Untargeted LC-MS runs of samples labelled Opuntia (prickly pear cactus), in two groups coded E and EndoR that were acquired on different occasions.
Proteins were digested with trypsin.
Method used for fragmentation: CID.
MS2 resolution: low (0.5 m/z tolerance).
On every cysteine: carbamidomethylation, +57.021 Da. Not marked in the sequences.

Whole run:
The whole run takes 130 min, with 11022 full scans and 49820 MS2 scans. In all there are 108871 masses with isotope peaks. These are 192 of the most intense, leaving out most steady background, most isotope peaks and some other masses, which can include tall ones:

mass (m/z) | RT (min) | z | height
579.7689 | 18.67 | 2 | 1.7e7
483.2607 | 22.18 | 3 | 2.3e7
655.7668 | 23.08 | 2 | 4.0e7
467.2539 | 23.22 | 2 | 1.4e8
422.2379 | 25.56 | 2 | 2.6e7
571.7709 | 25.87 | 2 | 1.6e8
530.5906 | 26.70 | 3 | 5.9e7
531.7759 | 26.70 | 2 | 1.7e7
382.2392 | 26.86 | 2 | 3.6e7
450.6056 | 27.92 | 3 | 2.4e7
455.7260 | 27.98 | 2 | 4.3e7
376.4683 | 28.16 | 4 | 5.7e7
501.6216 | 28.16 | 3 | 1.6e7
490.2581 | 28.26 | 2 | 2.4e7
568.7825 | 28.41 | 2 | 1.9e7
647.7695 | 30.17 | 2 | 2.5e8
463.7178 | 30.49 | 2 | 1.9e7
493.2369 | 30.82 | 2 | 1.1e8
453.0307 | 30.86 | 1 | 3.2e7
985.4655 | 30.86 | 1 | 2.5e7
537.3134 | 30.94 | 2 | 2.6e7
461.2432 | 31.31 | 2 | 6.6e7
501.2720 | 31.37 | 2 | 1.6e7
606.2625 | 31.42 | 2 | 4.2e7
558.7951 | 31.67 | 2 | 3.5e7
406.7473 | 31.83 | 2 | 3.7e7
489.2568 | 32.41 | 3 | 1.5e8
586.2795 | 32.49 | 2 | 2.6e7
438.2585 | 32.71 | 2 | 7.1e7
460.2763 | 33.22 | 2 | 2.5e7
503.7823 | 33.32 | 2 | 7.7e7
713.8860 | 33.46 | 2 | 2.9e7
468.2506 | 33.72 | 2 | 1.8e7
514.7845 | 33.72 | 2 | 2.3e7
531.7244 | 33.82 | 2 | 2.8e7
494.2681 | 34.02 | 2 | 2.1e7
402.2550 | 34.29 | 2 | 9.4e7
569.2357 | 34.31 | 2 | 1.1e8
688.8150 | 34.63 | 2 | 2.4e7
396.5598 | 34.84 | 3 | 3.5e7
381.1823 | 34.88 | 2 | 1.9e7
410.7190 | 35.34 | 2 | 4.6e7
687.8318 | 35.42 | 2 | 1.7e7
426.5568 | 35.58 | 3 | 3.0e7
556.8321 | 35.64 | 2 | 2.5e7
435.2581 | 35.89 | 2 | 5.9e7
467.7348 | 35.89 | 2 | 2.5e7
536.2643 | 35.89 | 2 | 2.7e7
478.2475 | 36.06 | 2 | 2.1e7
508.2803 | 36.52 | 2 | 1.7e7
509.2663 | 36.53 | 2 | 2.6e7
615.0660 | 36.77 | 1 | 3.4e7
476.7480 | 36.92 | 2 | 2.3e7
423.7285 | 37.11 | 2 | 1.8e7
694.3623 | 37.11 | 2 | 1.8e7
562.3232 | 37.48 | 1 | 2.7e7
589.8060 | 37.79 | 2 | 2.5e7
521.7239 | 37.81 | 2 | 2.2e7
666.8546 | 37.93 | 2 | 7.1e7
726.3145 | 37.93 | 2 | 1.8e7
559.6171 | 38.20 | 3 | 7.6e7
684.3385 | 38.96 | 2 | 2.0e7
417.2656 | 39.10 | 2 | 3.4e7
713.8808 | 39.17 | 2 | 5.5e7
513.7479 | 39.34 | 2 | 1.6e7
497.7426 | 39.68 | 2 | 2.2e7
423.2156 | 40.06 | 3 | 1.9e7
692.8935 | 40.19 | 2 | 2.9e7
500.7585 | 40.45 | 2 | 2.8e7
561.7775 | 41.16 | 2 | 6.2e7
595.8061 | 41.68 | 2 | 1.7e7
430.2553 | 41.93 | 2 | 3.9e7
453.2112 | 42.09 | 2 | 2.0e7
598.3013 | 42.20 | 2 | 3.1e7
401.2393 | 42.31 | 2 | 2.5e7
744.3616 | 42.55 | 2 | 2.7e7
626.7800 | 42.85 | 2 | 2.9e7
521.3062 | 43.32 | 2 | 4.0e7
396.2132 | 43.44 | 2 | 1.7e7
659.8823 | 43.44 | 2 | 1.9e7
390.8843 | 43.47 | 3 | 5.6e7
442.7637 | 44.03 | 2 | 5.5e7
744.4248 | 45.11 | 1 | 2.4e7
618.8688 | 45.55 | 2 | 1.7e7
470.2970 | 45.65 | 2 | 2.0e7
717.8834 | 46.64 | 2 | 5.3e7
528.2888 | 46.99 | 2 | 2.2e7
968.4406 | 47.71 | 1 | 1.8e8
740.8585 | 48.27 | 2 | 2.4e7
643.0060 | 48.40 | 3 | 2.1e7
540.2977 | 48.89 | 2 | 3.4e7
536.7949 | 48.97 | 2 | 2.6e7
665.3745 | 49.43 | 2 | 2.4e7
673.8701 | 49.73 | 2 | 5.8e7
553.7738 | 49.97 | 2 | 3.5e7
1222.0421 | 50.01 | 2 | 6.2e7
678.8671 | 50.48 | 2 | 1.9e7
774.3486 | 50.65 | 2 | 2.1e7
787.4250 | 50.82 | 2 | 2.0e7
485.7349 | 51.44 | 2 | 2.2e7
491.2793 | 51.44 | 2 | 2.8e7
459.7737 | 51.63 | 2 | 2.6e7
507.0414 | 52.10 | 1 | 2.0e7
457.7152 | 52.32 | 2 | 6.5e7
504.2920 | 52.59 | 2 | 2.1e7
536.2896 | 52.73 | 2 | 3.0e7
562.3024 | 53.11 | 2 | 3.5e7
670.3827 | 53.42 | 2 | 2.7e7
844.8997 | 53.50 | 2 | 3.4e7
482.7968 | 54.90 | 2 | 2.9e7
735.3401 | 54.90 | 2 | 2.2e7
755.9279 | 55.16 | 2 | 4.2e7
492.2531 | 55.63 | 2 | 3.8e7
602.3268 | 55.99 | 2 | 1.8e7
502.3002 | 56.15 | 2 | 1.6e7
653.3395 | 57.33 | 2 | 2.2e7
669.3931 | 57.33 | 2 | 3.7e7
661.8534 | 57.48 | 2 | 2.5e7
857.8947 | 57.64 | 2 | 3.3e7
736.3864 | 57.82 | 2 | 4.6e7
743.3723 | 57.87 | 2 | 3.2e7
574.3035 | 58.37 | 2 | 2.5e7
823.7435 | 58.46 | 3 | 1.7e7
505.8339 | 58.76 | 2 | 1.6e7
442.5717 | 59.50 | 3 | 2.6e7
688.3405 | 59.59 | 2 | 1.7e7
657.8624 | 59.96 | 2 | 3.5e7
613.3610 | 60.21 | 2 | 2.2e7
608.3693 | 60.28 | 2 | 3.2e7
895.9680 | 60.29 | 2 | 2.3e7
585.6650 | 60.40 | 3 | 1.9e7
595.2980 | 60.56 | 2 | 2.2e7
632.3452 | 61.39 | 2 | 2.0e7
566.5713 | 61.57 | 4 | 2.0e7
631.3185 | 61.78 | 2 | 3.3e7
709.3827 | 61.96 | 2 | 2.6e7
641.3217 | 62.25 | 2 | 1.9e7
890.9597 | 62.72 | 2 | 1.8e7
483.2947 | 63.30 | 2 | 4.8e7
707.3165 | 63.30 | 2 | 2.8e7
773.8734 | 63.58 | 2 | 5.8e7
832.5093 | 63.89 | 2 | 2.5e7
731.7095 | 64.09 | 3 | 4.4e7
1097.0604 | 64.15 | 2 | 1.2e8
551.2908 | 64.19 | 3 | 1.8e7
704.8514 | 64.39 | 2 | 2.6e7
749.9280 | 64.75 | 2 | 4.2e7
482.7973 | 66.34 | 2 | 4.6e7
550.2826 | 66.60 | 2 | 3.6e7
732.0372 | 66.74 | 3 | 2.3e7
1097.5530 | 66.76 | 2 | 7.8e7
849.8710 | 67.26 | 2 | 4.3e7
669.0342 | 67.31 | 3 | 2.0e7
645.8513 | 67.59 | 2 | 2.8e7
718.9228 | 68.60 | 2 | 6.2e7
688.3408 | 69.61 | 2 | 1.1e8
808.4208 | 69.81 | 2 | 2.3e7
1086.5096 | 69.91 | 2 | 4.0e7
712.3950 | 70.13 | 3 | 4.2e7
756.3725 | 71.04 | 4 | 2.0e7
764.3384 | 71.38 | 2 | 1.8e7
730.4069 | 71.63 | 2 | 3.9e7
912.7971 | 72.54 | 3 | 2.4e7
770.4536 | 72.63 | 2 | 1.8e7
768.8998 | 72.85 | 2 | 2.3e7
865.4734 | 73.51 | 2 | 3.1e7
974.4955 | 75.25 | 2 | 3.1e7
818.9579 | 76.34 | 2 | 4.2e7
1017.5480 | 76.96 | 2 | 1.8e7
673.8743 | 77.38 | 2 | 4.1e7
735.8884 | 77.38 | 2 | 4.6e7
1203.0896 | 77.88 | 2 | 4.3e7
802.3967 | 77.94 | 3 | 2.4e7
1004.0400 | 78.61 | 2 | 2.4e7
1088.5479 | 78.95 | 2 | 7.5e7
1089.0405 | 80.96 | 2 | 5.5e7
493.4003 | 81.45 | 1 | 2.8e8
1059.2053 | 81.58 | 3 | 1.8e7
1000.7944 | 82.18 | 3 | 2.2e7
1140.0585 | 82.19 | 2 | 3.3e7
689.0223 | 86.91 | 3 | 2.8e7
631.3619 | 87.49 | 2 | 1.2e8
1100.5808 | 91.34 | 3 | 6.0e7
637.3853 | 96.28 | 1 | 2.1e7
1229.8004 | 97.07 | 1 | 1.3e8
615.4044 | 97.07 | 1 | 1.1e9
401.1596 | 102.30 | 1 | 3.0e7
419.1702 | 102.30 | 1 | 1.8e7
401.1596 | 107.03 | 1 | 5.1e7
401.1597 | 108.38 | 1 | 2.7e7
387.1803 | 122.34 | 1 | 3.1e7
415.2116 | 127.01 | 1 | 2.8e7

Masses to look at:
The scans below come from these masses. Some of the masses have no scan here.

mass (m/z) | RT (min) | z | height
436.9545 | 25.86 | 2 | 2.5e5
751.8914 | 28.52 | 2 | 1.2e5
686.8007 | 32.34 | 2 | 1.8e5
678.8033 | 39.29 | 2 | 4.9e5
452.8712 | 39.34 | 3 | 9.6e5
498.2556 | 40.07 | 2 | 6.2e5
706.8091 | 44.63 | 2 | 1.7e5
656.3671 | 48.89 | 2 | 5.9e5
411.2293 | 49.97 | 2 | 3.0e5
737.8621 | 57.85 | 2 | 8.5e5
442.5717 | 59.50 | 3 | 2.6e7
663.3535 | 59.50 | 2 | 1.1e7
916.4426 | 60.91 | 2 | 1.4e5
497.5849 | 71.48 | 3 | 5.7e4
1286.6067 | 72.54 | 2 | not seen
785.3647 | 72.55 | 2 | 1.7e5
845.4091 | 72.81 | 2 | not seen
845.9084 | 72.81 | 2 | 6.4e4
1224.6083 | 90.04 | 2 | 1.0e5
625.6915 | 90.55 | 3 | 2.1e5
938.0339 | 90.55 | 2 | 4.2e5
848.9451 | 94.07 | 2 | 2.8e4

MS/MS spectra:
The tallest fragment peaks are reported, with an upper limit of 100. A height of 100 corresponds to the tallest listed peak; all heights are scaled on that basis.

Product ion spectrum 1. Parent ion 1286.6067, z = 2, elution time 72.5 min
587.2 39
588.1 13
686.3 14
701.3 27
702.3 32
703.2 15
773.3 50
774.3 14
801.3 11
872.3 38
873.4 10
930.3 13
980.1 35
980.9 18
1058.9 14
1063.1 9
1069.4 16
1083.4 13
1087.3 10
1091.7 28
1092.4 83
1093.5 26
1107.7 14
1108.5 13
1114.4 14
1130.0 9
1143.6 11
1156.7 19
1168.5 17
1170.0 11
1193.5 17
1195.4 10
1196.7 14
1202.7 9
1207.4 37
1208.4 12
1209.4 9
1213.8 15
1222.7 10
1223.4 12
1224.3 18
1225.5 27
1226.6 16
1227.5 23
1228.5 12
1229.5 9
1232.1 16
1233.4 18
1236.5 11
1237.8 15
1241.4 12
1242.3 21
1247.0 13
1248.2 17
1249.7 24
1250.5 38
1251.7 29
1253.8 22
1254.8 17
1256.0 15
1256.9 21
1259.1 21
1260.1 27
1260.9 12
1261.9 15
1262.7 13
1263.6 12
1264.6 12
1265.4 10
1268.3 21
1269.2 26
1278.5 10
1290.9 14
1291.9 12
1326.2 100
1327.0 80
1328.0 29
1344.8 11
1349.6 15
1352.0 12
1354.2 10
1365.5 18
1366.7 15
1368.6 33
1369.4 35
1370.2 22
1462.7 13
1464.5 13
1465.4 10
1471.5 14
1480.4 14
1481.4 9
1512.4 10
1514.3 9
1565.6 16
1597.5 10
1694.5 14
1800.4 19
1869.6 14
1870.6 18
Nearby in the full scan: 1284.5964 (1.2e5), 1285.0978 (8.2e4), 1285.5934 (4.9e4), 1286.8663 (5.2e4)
Interpretation: LFEPIYDETDAADGYVSVEVSPR, probability 0.99
Annotated peaks: 587.2 is y5 | 588.1 is y5 iso1 | 686.3 is y6 | 773.3 is y7 | 774.3 is y7 iso1 | 872.3 is y8 | 873.4 is y8 iso1 | 1092.4 is y10 | 1093.5 is y10 iso1 | 1108.5 is b9 | 1195.4 is a10 | 1207.4 is y11 | 1208.4 is y11 iso1 | 1223.4 is b10 | 1278.5 is y12 | 1349.6 is y13 | 1365.5 is b12 | 1366.7 is b12 iso1 | 1464.5 is y14 | 1465.4 is y14 iso1 | 1480.4 is b13 | 1481.4 is b13 iso1 | 1565.6 is y15

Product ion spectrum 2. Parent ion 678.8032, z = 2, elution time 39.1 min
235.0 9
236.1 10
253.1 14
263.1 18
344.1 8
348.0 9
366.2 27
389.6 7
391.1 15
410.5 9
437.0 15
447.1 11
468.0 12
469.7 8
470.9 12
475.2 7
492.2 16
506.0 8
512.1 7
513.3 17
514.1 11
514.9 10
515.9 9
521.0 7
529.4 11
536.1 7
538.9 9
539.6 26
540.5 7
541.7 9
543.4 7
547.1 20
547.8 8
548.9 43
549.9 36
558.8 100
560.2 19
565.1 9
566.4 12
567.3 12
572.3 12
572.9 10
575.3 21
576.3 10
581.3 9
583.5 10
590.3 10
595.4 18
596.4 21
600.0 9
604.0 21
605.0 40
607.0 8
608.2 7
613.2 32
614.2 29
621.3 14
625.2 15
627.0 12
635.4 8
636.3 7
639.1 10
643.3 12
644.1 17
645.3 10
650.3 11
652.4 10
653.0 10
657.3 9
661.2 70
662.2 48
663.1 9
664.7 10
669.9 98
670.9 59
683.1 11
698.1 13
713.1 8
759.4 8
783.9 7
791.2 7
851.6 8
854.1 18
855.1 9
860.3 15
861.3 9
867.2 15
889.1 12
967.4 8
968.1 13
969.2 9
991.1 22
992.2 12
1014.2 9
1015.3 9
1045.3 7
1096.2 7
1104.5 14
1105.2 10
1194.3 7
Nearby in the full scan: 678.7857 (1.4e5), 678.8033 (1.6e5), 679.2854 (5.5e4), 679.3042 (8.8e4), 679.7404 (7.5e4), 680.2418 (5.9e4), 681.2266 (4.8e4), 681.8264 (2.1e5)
Interpretation: DHIMTDWDAPR, probability 0.90
Annotated peaks: 235.0 is b2-18 | 253.1 is b2 | 348.0 is b3-18 | 366.2 is b3 | 621.3 is y10^2+ | 644.1 is y5 | 669.9 is precursor-18^2+ | 713.1 is b6 | 759.4 is y6 | 860.3 is y7 | 861.3 is y7 iso1 | 991.1 is y8 | 992.2 is y8 iso1 | 1014.2 is b8 | 1104.5 is y9

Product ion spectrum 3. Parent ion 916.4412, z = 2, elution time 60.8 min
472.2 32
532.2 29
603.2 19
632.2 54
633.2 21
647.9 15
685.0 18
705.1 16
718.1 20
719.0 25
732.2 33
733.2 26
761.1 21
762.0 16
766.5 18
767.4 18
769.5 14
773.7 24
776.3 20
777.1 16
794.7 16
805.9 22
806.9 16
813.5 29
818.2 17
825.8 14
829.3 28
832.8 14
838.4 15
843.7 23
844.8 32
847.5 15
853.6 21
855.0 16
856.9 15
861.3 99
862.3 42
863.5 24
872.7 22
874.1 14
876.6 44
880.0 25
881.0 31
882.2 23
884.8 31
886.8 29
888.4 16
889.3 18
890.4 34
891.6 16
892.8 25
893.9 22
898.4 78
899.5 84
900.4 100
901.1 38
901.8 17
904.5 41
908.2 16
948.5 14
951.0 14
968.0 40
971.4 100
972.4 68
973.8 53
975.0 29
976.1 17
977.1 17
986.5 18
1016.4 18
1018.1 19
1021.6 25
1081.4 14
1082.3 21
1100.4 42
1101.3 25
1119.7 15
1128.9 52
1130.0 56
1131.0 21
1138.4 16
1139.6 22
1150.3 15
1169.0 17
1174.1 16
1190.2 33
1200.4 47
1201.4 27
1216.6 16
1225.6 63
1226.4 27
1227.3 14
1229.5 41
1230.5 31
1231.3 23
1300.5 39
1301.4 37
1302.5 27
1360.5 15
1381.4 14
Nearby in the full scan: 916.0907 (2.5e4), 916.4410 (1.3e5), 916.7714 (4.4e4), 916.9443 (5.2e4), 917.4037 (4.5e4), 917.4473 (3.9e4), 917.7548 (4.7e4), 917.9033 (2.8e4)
Interpretation: GVEFVAEEPLECPLDK, probability 0.99
Annotated peaks: 472.2 is y4 | 532.2 is b5 | 603.2 is b6 | 632.2 is y5 | 633.2 is y5 iso1 | 732.2 is b7 | 761.1 is y6 | 838.4 is y14^2+ | 861.3 is b8 | 862.3 is b8 iso1 | 971.4 is y8 | 972.4 is y8 iso1 | 1100.4 is y9 | 1101.3 is y9 iso1 | 1200.4 is b11 | 1201.4 is b11 iso1 | 1229.5 is y10 | 1230.5 is y10 iso1 | 1300.5 is y11 | 1301.4 is y11 iso1 | 1360.5 is b12

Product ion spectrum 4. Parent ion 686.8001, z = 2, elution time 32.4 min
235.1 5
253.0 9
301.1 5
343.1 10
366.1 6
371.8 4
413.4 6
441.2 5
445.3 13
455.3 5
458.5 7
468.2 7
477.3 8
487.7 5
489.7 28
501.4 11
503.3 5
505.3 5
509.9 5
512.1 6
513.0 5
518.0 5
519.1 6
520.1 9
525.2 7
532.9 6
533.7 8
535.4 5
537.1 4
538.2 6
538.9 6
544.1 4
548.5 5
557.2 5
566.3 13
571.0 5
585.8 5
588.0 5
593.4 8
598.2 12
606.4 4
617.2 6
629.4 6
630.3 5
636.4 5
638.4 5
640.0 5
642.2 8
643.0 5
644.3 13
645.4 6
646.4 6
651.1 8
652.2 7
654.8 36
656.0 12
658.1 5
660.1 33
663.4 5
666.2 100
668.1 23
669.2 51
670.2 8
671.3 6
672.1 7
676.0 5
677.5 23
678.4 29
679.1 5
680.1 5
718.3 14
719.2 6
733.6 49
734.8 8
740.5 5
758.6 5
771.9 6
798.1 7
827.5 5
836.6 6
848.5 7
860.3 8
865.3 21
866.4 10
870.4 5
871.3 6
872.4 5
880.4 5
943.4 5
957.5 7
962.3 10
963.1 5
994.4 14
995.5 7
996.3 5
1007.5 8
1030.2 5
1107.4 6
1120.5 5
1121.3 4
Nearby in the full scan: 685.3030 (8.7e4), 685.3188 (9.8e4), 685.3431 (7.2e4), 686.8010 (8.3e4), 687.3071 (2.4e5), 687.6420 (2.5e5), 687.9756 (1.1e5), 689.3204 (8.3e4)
Relative to scan 2, the neutral mass is about 15.99 Da heavier. Shared peaks include that scan's b2, b3 and y5. Shifted by that mass: scan 2's b8 to 1030.2, y8 to 1007.5, y9 to 1120.5.
Interpretation: DHIM(+15.99)TDWDAPR, probability 0.90
Annotated peaks: 235.1 is b2-18 | 253.0 is b2 | 343.1 is y3 | 366.1 is b3 | 441.2 is y4-17 | 644.3 is y5 | 645.4 is y5 iso1 | 1007.5 is y8 | 1030.2 is b8 | 1120.5 is y9

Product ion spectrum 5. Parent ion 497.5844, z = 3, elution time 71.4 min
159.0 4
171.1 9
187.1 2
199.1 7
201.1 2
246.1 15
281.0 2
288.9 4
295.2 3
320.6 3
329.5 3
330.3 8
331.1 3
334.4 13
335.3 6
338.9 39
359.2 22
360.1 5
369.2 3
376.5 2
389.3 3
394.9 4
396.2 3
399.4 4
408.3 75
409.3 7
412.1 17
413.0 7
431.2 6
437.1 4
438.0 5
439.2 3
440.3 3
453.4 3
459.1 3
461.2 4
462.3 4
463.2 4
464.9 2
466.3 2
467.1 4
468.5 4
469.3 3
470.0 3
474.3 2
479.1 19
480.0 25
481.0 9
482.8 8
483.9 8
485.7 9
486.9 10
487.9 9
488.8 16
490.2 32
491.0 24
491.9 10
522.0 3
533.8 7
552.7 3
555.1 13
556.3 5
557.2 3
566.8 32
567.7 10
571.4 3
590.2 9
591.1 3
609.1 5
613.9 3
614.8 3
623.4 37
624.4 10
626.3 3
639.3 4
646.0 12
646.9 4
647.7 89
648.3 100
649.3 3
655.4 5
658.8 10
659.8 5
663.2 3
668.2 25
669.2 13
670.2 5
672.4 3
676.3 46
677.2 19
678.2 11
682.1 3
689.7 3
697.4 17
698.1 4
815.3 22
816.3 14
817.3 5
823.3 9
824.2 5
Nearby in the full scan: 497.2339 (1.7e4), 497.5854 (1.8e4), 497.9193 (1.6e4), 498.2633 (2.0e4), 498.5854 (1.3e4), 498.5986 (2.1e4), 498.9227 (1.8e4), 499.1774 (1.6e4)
Interpretation: HSIGCLFWMLAR, probability 0.99
Annotated peaks: 159.0 is imm W | 246.1 is y2 | 338.9 is y5^2+ | 359.2 is y3 | 360.1 is y3 iso1 | 408.3 is b7^2+ | 412.1 is y6^2+ | 490.2 is y4 | 555.1 is b5 | 556.3 is b5 iso1 | 566.8 is b9^2+ | 623.4 is b10^2+ | 658.8 is b11^2+ | 668.2 is b6 | 669.2 is b6 iso1 | 676.3 is y5 | 815.3 is b7 | 816.3 is b7 iso1 | 823.3 is y6 | 824.2 is y6 iso1

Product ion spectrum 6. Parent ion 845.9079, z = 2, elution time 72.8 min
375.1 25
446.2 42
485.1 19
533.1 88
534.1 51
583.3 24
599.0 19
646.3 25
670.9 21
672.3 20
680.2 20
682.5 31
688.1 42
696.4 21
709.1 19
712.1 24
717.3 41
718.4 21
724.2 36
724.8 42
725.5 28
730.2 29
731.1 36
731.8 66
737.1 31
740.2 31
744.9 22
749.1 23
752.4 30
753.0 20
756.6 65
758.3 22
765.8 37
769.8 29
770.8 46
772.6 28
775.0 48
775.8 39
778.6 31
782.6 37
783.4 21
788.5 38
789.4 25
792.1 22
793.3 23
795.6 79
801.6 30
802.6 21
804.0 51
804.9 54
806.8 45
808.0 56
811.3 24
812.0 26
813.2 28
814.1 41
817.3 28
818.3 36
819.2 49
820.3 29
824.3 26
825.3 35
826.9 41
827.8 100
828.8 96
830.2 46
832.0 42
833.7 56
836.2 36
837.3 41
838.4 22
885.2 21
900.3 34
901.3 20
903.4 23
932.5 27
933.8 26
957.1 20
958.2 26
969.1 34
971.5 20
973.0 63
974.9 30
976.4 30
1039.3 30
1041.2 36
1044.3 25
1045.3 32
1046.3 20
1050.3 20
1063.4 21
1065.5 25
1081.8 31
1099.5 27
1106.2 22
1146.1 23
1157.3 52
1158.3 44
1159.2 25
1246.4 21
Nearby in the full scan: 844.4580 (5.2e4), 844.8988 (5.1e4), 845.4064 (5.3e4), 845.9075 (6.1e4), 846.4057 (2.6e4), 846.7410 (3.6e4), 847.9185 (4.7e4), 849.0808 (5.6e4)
Interpretation: AFCFTSGMAALSAVTR at M+1, probability 0.99
Annotated peaks: 375.1 is y3 | 446.2 is y4 | 533.1 is y5 | 646.3 is y6 | 717.3 is y7 | 718.4 is y7 iso1 | 753.0 is b7-18 | 788.5 is y8 | 789.4 is y8 iso1 | 836.2 is precursor-18^2+ | 976.4 is y10 | 1044.3 is b10 | 1063.4 is y11 | 1157.3 is b11 | 1158.3 is b11 iso1

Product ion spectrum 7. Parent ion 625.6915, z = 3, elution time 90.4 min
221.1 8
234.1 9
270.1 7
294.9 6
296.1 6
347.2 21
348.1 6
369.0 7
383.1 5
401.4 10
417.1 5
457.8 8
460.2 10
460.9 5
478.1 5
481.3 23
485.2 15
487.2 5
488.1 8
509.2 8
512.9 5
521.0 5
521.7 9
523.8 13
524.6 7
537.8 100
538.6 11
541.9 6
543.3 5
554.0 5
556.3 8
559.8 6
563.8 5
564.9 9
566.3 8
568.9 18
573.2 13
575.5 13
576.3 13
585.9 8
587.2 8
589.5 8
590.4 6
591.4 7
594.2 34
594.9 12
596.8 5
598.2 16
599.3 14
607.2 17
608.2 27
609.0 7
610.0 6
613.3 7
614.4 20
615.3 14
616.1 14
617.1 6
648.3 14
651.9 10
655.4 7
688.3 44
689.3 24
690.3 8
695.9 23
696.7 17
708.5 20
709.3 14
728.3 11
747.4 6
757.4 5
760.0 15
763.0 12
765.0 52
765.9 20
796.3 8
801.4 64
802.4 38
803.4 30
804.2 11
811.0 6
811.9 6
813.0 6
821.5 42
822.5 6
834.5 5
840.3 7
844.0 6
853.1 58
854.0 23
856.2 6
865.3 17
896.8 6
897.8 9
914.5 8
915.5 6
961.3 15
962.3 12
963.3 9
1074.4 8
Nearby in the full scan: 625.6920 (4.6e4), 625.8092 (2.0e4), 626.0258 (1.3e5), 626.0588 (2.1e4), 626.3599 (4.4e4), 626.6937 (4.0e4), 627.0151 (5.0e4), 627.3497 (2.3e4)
Interpretation: TSAQ(+0.98)AILDLM(+15.99)AVGKAIKK, probability 0.95
Annotated peaks: 457.8 is b9^2+ | 460.2 is b5 | 481.3 is y9^2+ | 537.8 is y10^2+ | 556.3 is b6-17 | 573.2 is b6 | 651.9 is y12^2+ | 708.5 is y13^2+ | 801.4 is b8 | 802.4 is b8 iso1 | 844.0 is y16^2+ | 865.3 is b17^2+ | 914.5 is b9 | 915.5 is b9 iso1

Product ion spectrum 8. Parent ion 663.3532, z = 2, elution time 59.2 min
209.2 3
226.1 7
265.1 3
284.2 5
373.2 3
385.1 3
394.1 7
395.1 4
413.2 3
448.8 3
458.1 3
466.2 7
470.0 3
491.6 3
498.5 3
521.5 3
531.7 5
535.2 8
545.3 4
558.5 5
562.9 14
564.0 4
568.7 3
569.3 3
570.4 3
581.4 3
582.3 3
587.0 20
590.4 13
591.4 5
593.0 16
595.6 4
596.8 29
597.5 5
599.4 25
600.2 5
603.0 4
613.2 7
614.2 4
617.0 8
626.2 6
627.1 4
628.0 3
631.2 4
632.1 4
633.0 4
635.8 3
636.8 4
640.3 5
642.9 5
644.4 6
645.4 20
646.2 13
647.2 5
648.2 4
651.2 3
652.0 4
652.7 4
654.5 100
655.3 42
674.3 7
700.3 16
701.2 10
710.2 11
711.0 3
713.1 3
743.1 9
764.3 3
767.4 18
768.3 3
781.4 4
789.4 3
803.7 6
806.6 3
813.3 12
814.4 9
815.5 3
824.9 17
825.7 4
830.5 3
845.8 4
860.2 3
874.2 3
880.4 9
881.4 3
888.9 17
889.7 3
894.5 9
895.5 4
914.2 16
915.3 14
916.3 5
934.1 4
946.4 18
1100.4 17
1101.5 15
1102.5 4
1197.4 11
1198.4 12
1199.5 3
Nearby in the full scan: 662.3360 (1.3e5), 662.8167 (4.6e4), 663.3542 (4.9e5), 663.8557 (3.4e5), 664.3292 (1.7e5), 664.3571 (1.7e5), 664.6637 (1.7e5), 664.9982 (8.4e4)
Interpretation: KPWTLSFSFGR, probability 0.99
Annotated peaks: 226.1 is b2 | 394.1 is b3-18 | 466.2 is y4 | 599.4 is y10^2+ | 613.2 is y5 | 626.2 is b5 | 654.5 is precursor-18^2+ | 700.3 is y6 | 813.3 is y7 | 914.2 is y8 | 1100.4 is y9 | 1101.5 is y9 iso1 | 1197.4 is y10

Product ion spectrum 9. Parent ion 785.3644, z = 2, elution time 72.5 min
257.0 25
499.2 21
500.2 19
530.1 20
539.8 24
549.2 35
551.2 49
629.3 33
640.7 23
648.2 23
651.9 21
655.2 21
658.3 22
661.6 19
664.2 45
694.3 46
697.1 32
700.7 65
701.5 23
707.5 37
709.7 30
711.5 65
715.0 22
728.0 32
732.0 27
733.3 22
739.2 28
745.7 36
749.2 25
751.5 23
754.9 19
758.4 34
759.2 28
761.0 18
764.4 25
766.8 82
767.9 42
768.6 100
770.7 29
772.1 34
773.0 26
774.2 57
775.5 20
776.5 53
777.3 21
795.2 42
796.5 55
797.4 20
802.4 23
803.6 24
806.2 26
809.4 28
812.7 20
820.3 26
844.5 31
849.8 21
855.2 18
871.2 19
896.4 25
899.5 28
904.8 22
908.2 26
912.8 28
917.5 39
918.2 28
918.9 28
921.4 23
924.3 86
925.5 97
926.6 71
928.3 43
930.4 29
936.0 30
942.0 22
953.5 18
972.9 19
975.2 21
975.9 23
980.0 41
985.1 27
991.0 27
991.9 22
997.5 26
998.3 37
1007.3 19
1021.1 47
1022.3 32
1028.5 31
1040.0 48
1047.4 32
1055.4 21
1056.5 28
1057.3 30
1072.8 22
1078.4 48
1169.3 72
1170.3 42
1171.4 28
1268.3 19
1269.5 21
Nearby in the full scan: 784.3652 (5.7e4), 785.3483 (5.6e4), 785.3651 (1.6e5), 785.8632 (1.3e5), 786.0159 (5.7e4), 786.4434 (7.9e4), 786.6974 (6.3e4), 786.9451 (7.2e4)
Interpretation: LGMVNMEMDFLNR, probability 0.90
Annotated peaks: 549.2 is y4 | 664.2 is y5 | 776.5 is precursor-18^2+ | 795.2 is y6 | 924.3 is y7 | 1055.4 is y8 | 1169.3 is y9 | 1170.3 is y9 iso1 | 1268.3 is y10

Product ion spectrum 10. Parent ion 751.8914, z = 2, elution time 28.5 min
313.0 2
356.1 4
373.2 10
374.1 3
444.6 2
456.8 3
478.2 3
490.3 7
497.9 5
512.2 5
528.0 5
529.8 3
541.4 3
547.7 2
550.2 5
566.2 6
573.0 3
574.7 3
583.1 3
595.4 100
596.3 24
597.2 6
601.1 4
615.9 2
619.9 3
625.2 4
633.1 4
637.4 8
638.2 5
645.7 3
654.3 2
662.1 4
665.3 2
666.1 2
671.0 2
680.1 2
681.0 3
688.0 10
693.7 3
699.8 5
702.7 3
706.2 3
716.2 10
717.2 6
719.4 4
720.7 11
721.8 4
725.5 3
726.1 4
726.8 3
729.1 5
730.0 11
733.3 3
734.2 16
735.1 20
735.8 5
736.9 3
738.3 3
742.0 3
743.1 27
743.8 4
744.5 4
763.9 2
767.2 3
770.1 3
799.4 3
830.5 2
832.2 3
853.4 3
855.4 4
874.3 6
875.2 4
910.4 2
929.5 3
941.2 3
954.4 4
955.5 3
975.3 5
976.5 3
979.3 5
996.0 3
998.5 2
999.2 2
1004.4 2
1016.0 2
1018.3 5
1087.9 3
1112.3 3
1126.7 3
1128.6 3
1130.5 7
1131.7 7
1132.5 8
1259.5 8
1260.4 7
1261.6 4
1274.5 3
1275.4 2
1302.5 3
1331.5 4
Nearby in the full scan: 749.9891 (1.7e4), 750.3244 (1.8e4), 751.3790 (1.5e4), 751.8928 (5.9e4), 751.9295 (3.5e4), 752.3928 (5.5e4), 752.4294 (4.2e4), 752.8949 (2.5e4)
Interpretation: unassigned

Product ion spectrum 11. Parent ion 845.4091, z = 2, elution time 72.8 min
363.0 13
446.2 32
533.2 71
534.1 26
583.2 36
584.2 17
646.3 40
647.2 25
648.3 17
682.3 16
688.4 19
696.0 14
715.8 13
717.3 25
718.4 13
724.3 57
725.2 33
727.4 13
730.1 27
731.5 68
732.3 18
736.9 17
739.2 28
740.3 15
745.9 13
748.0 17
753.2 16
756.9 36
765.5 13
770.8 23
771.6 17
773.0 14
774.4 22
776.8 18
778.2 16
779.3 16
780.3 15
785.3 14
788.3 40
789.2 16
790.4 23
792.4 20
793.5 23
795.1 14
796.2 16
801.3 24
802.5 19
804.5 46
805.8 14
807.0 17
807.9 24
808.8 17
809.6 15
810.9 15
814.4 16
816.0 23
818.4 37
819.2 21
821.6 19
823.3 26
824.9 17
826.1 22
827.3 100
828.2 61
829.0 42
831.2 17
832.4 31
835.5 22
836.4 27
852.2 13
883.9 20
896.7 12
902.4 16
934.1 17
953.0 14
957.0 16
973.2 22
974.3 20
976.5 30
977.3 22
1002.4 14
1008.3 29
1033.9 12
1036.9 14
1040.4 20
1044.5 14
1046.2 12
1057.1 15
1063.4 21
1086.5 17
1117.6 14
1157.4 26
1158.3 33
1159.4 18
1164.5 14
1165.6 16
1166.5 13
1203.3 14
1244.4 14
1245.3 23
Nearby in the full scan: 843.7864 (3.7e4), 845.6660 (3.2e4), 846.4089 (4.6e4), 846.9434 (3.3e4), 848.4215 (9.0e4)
Interpretation: AFCFTSGMAALSAVTR, probability 0.99
Annotated peaks: 446.2 is y4 | 533.2 is y5 | 534.1 is y5 iso1 | 583.2 is y12^2+ | 646.3 is y6 | 717.3 is y7 | 718.4 is y7 iso1 | 753.2 is b7-18 | 788.3 is y8 | 789.2 is y8 iso1 | 836.4 is precursor-18^2+ | 902.4 is y9-17 or b8 | 973.2 is b9 | 976.5 is y10 | 977.3 is y10 iso1 | 1063.4 is y11 | 1157.4 is b11 | 1164.5 is y12 | 1244.4 is b12

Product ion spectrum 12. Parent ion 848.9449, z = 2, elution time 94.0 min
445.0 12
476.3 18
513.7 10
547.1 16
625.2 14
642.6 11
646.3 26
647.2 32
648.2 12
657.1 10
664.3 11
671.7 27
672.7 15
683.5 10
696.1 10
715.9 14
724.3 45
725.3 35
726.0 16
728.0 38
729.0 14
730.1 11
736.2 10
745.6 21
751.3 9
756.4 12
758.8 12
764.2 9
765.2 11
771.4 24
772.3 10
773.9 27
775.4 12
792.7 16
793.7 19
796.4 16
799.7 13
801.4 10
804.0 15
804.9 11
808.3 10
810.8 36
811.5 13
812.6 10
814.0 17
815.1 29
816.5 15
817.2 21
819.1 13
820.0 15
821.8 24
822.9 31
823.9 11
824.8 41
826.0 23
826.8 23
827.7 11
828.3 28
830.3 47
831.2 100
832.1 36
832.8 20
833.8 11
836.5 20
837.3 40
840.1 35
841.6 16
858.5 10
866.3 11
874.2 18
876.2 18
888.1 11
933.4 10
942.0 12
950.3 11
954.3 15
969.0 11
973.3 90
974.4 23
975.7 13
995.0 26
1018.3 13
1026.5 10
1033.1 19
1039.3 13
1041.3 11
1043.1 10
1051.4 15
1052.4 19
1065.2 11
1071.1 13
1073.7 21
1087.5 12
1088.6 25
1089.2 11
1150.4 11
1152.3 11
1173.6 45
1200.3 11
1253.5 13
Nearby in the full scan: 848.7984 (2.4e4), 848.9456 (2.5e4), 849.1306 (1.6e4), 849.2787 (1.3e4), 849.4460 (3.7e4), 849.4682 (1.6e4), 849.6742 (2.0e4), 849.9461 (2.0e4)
Interpretation: (-17.03)-QMLGPDVDLVVADITK, probability 0.99
Annotated peaks: 476.3 is y4 | 547.1 is y5 | 625.2 is b6 | 646.3 is y6 | 724.3 is b7 | 728.0 is y14^2+ | 840.1 is precursor-18^2+ | 858.5 is y8 | 973.3 is y9 | 974.4 is y9 iso1 | 1051.4 is b10 | 1150.4 is b11

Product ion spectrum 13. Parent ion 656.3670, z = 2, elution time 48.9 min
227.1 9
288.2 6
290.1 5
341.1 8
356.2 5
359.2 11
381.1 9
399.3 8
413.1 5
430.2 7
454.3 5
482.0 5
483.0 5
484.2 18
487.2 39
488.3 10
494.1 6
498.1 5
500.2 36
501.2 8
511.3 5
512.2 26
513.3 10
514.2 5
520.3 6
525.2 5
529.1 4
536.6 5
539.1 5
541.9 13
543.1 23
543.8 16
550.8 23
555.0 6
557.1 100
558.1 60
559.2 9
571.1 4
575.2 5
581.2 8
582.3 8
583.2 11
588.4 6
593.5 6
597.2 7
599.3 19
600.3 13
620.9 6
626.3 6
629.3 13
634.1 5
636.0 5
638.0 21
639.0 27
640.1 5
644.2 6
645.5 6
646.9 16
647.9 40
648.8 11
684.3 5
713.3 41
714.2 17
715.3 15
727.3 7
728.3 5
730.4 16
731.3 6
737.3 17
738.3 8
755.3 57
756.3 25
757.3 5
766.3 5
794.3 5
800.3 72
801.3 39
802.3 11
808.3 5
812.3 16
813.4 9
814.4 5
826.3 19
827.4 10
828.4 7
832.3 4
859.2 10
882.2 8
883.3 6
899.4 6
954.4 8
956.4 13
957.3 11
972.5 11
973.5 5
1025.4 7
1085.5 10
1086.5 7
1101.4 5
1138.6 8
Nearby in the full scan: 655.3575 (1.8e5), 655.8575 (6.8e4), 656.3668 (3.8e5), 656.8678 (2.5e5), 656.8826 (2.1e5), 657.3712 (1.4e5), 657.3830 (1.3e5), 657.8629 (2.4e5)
Interpretation: LLEGVSGVGPIDR, probability 0.99
Annotated peaks: 227.1 is b2 | 290.1 is y2 | 356.2 is b3 | 413.1 is b4 | 484.2 is a5 | 494.1 is b5-18 | 500.2 is y4 | 501.2 is y4 iso1 | 512.2 is b5 | 513.3 is b5 iso1 | 543.1 is y11^2+ | 557.1 is y5 | 581.2 is b6-18 | 599.3 is b6 | 713.3 is y7 | 714.2 is y7 iso1 | 727.3 is a8 | 737.3 is b8-18 | 738.3 is b8-18 iso1 | 755.3 is b8 | 756.3 is b8 iso1 | 794.3 is b9-18 | 800.3 is y8 | 801.3 is y8 iso1 | 812.3 is b9 | 813.4 is b9 iso1 | 899.4 is y9 | 956.4 is y10 | 1085.5 is y11 | 1086.5 is y11 iso1

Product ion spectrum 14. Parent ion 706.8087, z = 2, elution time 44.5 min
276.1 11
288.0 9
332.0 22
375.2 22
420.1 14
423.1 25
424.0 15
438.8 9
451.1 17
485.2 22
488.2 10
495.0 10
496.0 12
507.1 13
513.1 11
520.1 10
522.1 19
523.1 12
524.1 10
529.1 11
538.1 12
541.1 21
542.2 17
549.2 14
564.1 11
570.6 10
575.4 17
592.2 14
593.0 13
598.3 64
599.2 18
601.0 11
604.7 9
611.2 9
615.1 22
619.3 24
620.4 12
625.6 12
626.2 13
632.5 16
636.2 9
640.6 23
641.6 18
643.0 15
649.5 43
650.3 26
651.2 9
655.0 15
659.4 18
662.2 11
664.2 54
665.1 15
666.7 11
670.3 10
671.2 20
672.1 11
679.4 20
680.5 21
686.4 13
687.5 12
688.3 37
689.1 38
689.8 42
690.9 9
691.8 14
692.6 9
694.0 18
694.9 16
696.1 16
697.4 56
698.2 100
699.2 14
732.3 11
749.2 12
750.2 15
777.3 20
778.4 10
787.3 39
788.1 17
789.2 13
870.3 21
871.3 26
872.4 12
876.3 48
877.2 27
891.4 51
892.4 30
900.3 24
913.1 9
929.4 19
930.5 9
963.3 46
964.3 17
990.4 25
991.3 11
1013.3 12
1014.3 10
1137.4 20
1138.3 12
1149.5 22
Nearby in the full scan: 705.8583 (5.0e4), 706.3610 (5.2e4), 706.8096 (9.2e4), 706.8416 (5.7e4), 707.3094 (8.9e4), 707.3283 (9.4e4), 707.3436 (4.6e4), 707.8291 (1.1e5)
Interpretation: DCFVNLDESASR, probability 0.99
Annotated peaks: 276.1 is b2 | 420.1 is y4 | 423.1 is b3 | 522.1 is b4 | 549.2 is y5 | 636.2 is b5 | 649.5 is y11^2+ | 664.2 is y6 | 665.1 is y6 iso1 | 698.2 is precursor-18^2+ | 749.2 is b6 | 777.3 is y7 | 778.4 is y7 iso1 | 891.4 is y8 | 892.4 is y8 iso1 | 990.4 is y9 | 991.3 is y9 iso1 | 1137.4 is y10 | 1138.3 is y10 iso1

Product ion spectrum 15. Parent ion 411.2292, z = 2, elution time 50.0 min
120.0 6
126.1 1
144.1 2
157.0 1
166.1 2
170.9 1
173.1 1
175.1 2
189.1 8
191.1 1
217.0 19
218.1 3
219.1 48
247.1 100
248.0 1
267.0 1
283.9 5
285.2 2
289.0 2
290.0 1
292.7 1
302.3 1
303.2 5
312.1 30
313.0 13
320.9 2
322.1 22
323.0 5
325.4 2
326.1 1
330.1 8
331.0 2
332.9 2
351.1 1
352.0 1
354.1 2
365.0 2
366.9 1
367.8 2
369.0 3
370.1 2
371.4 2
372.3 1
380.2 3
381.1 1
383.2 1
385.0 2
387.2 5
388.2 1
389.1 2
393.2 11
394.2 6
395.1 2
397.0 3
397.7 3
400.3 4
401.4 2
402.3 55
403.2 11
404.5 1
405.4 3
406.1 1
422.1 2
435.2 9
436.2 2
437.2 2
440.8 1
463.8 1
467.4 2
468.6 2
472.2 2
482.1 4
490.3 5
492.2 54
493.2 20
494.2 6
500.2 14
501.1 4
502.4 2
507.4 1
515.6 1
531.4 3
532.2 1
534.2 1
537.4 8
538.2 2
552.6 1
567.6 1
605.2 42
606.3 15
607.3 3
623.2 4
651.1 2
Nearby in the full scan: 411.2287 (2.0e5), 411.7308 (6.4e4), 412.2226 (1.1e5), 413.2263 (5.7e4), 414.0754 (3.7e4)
Interpretation: DTLGIFR, probability 0.90
Annotated peaks: 120.0 is imm F | 189.1 is a2 | 217.0 is b2 | 247.1 is y4^2+ | 312.1 is b3-18 | 322.1 is y2 | 330.1 is b3 | 387.2 is b4 | 388.2 is b4 iso1 | 402.3 is precursor-18^2+ | 435.2 is y3 | 436.2 is y3 iso1 | 482.1 is b5-18 | 492.2 is y4 | 493.2 is y4 iso1 | 500.2 is b5 | 501.1 is b5 iso1 | 605.2 is y5 | 606.3 is y5 iso1

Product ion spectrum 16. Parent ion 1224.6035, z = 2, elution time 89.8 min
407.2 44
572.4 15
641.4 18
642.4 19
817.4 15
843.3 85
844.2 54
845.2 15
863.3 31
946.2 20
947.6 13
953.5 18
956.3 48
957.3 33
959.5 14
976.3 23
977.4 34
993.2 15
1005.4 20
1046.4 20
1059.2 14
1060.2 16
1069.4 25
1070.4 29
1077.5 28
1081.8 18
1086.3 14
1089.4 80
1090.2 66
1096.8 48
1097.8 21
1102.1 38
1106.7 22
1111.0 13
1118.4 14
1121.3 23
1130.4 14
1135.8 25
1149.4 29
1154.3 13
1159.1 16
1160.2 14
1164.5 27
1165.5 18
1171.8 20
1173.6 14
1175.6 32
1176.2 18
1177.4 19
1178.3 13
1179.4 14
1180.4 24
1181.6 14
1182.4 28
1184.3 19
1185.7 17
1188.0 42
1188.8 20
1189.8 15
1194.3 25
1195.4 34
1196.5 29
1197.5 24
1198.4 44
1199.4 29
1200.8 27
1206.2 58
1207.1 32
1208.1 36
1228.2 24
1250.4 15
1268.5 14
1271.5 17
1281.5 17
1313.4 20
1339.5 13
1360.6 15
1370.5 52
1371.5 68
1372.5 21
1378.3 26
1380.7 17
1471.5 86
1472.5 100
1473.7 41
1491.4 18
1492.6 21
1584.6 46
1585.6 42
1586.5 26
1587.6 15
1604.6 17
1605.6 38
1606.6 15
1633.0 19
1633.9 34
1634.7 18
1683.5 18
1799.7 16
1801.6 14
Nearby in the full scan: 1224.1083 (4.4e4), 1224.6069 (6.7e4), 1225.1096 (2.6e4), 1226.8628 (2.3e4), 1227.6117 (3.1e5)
Interpretation: MLVYQDLLTGDELLSDSFPYK at M+1, probability 0.90
Annotated peaks: 407.2 is y3 | 843.3 is y7 | 844.2 is y7 iso1 | 863.3 is b7 | 956.3 is y8 | 957.3 is y8 iso1 | 976.3 is b8 | 1069.4 is y9 | 1077.5 is b9 | 1102.1 is y19^2+ | 1198.4 is y10 | 1199.4 is y10 iso1 | 1313.4 is y11 | 1360.6 is b12-18 | 1370.5 is y12 | 1471.5 is y13 | 1584.6 is y14 | 1585.6 is y14 iso1 | 1604.6 is b14

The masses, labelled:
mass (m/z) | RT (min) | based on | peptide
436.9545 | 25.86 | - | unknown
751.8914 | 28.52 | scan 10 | unknown
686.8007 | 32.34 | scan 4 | DHIM(+15.99)TDWDAPR
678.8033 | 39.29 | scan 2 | DHIMTDWDAPR
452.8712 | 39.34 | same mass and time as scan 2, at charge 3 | DHIMTDWDAPR
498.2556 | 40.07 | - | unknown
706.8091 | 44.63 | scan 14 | DCFVNLDESASR
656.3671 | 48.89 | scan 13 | LLEGVSGVGPIDR
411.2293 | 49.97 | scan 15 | DTLGIFR
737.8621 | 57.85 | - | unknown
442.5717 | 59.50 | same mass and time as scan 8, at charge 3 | KPWTLSFSFGR
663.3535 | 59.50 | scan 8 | KPWTLSFSFGR
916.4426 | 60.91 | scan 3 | GVEFVAEEPLECPLDK
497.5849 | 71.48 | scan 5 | HSIGCLFWMLAR
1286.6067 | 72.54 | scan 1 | LFEPIYDETDAADGYVSVEVSPR
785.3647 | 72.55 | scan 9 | LGMVNMEMDFLNR
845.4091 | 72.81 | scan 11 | AFCFTSGMAALSAVTR
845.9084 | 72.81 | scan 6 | AFCFTSGMAALSAVTR at M+1
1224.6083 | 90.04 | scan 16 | MLVYQDLLTGDELLSDSFPYK at M+1
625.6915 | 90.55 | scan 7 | TSAQ(+0.98)AILDLM(+15.99)AVGKAIKK
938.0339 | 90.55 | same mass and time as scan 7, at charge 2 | TSAQ(+0.98)AILDLM(+15.99)AVGKAIKK
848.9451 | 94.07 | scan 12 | (-17.03)-QMLGPDVDLVVADITK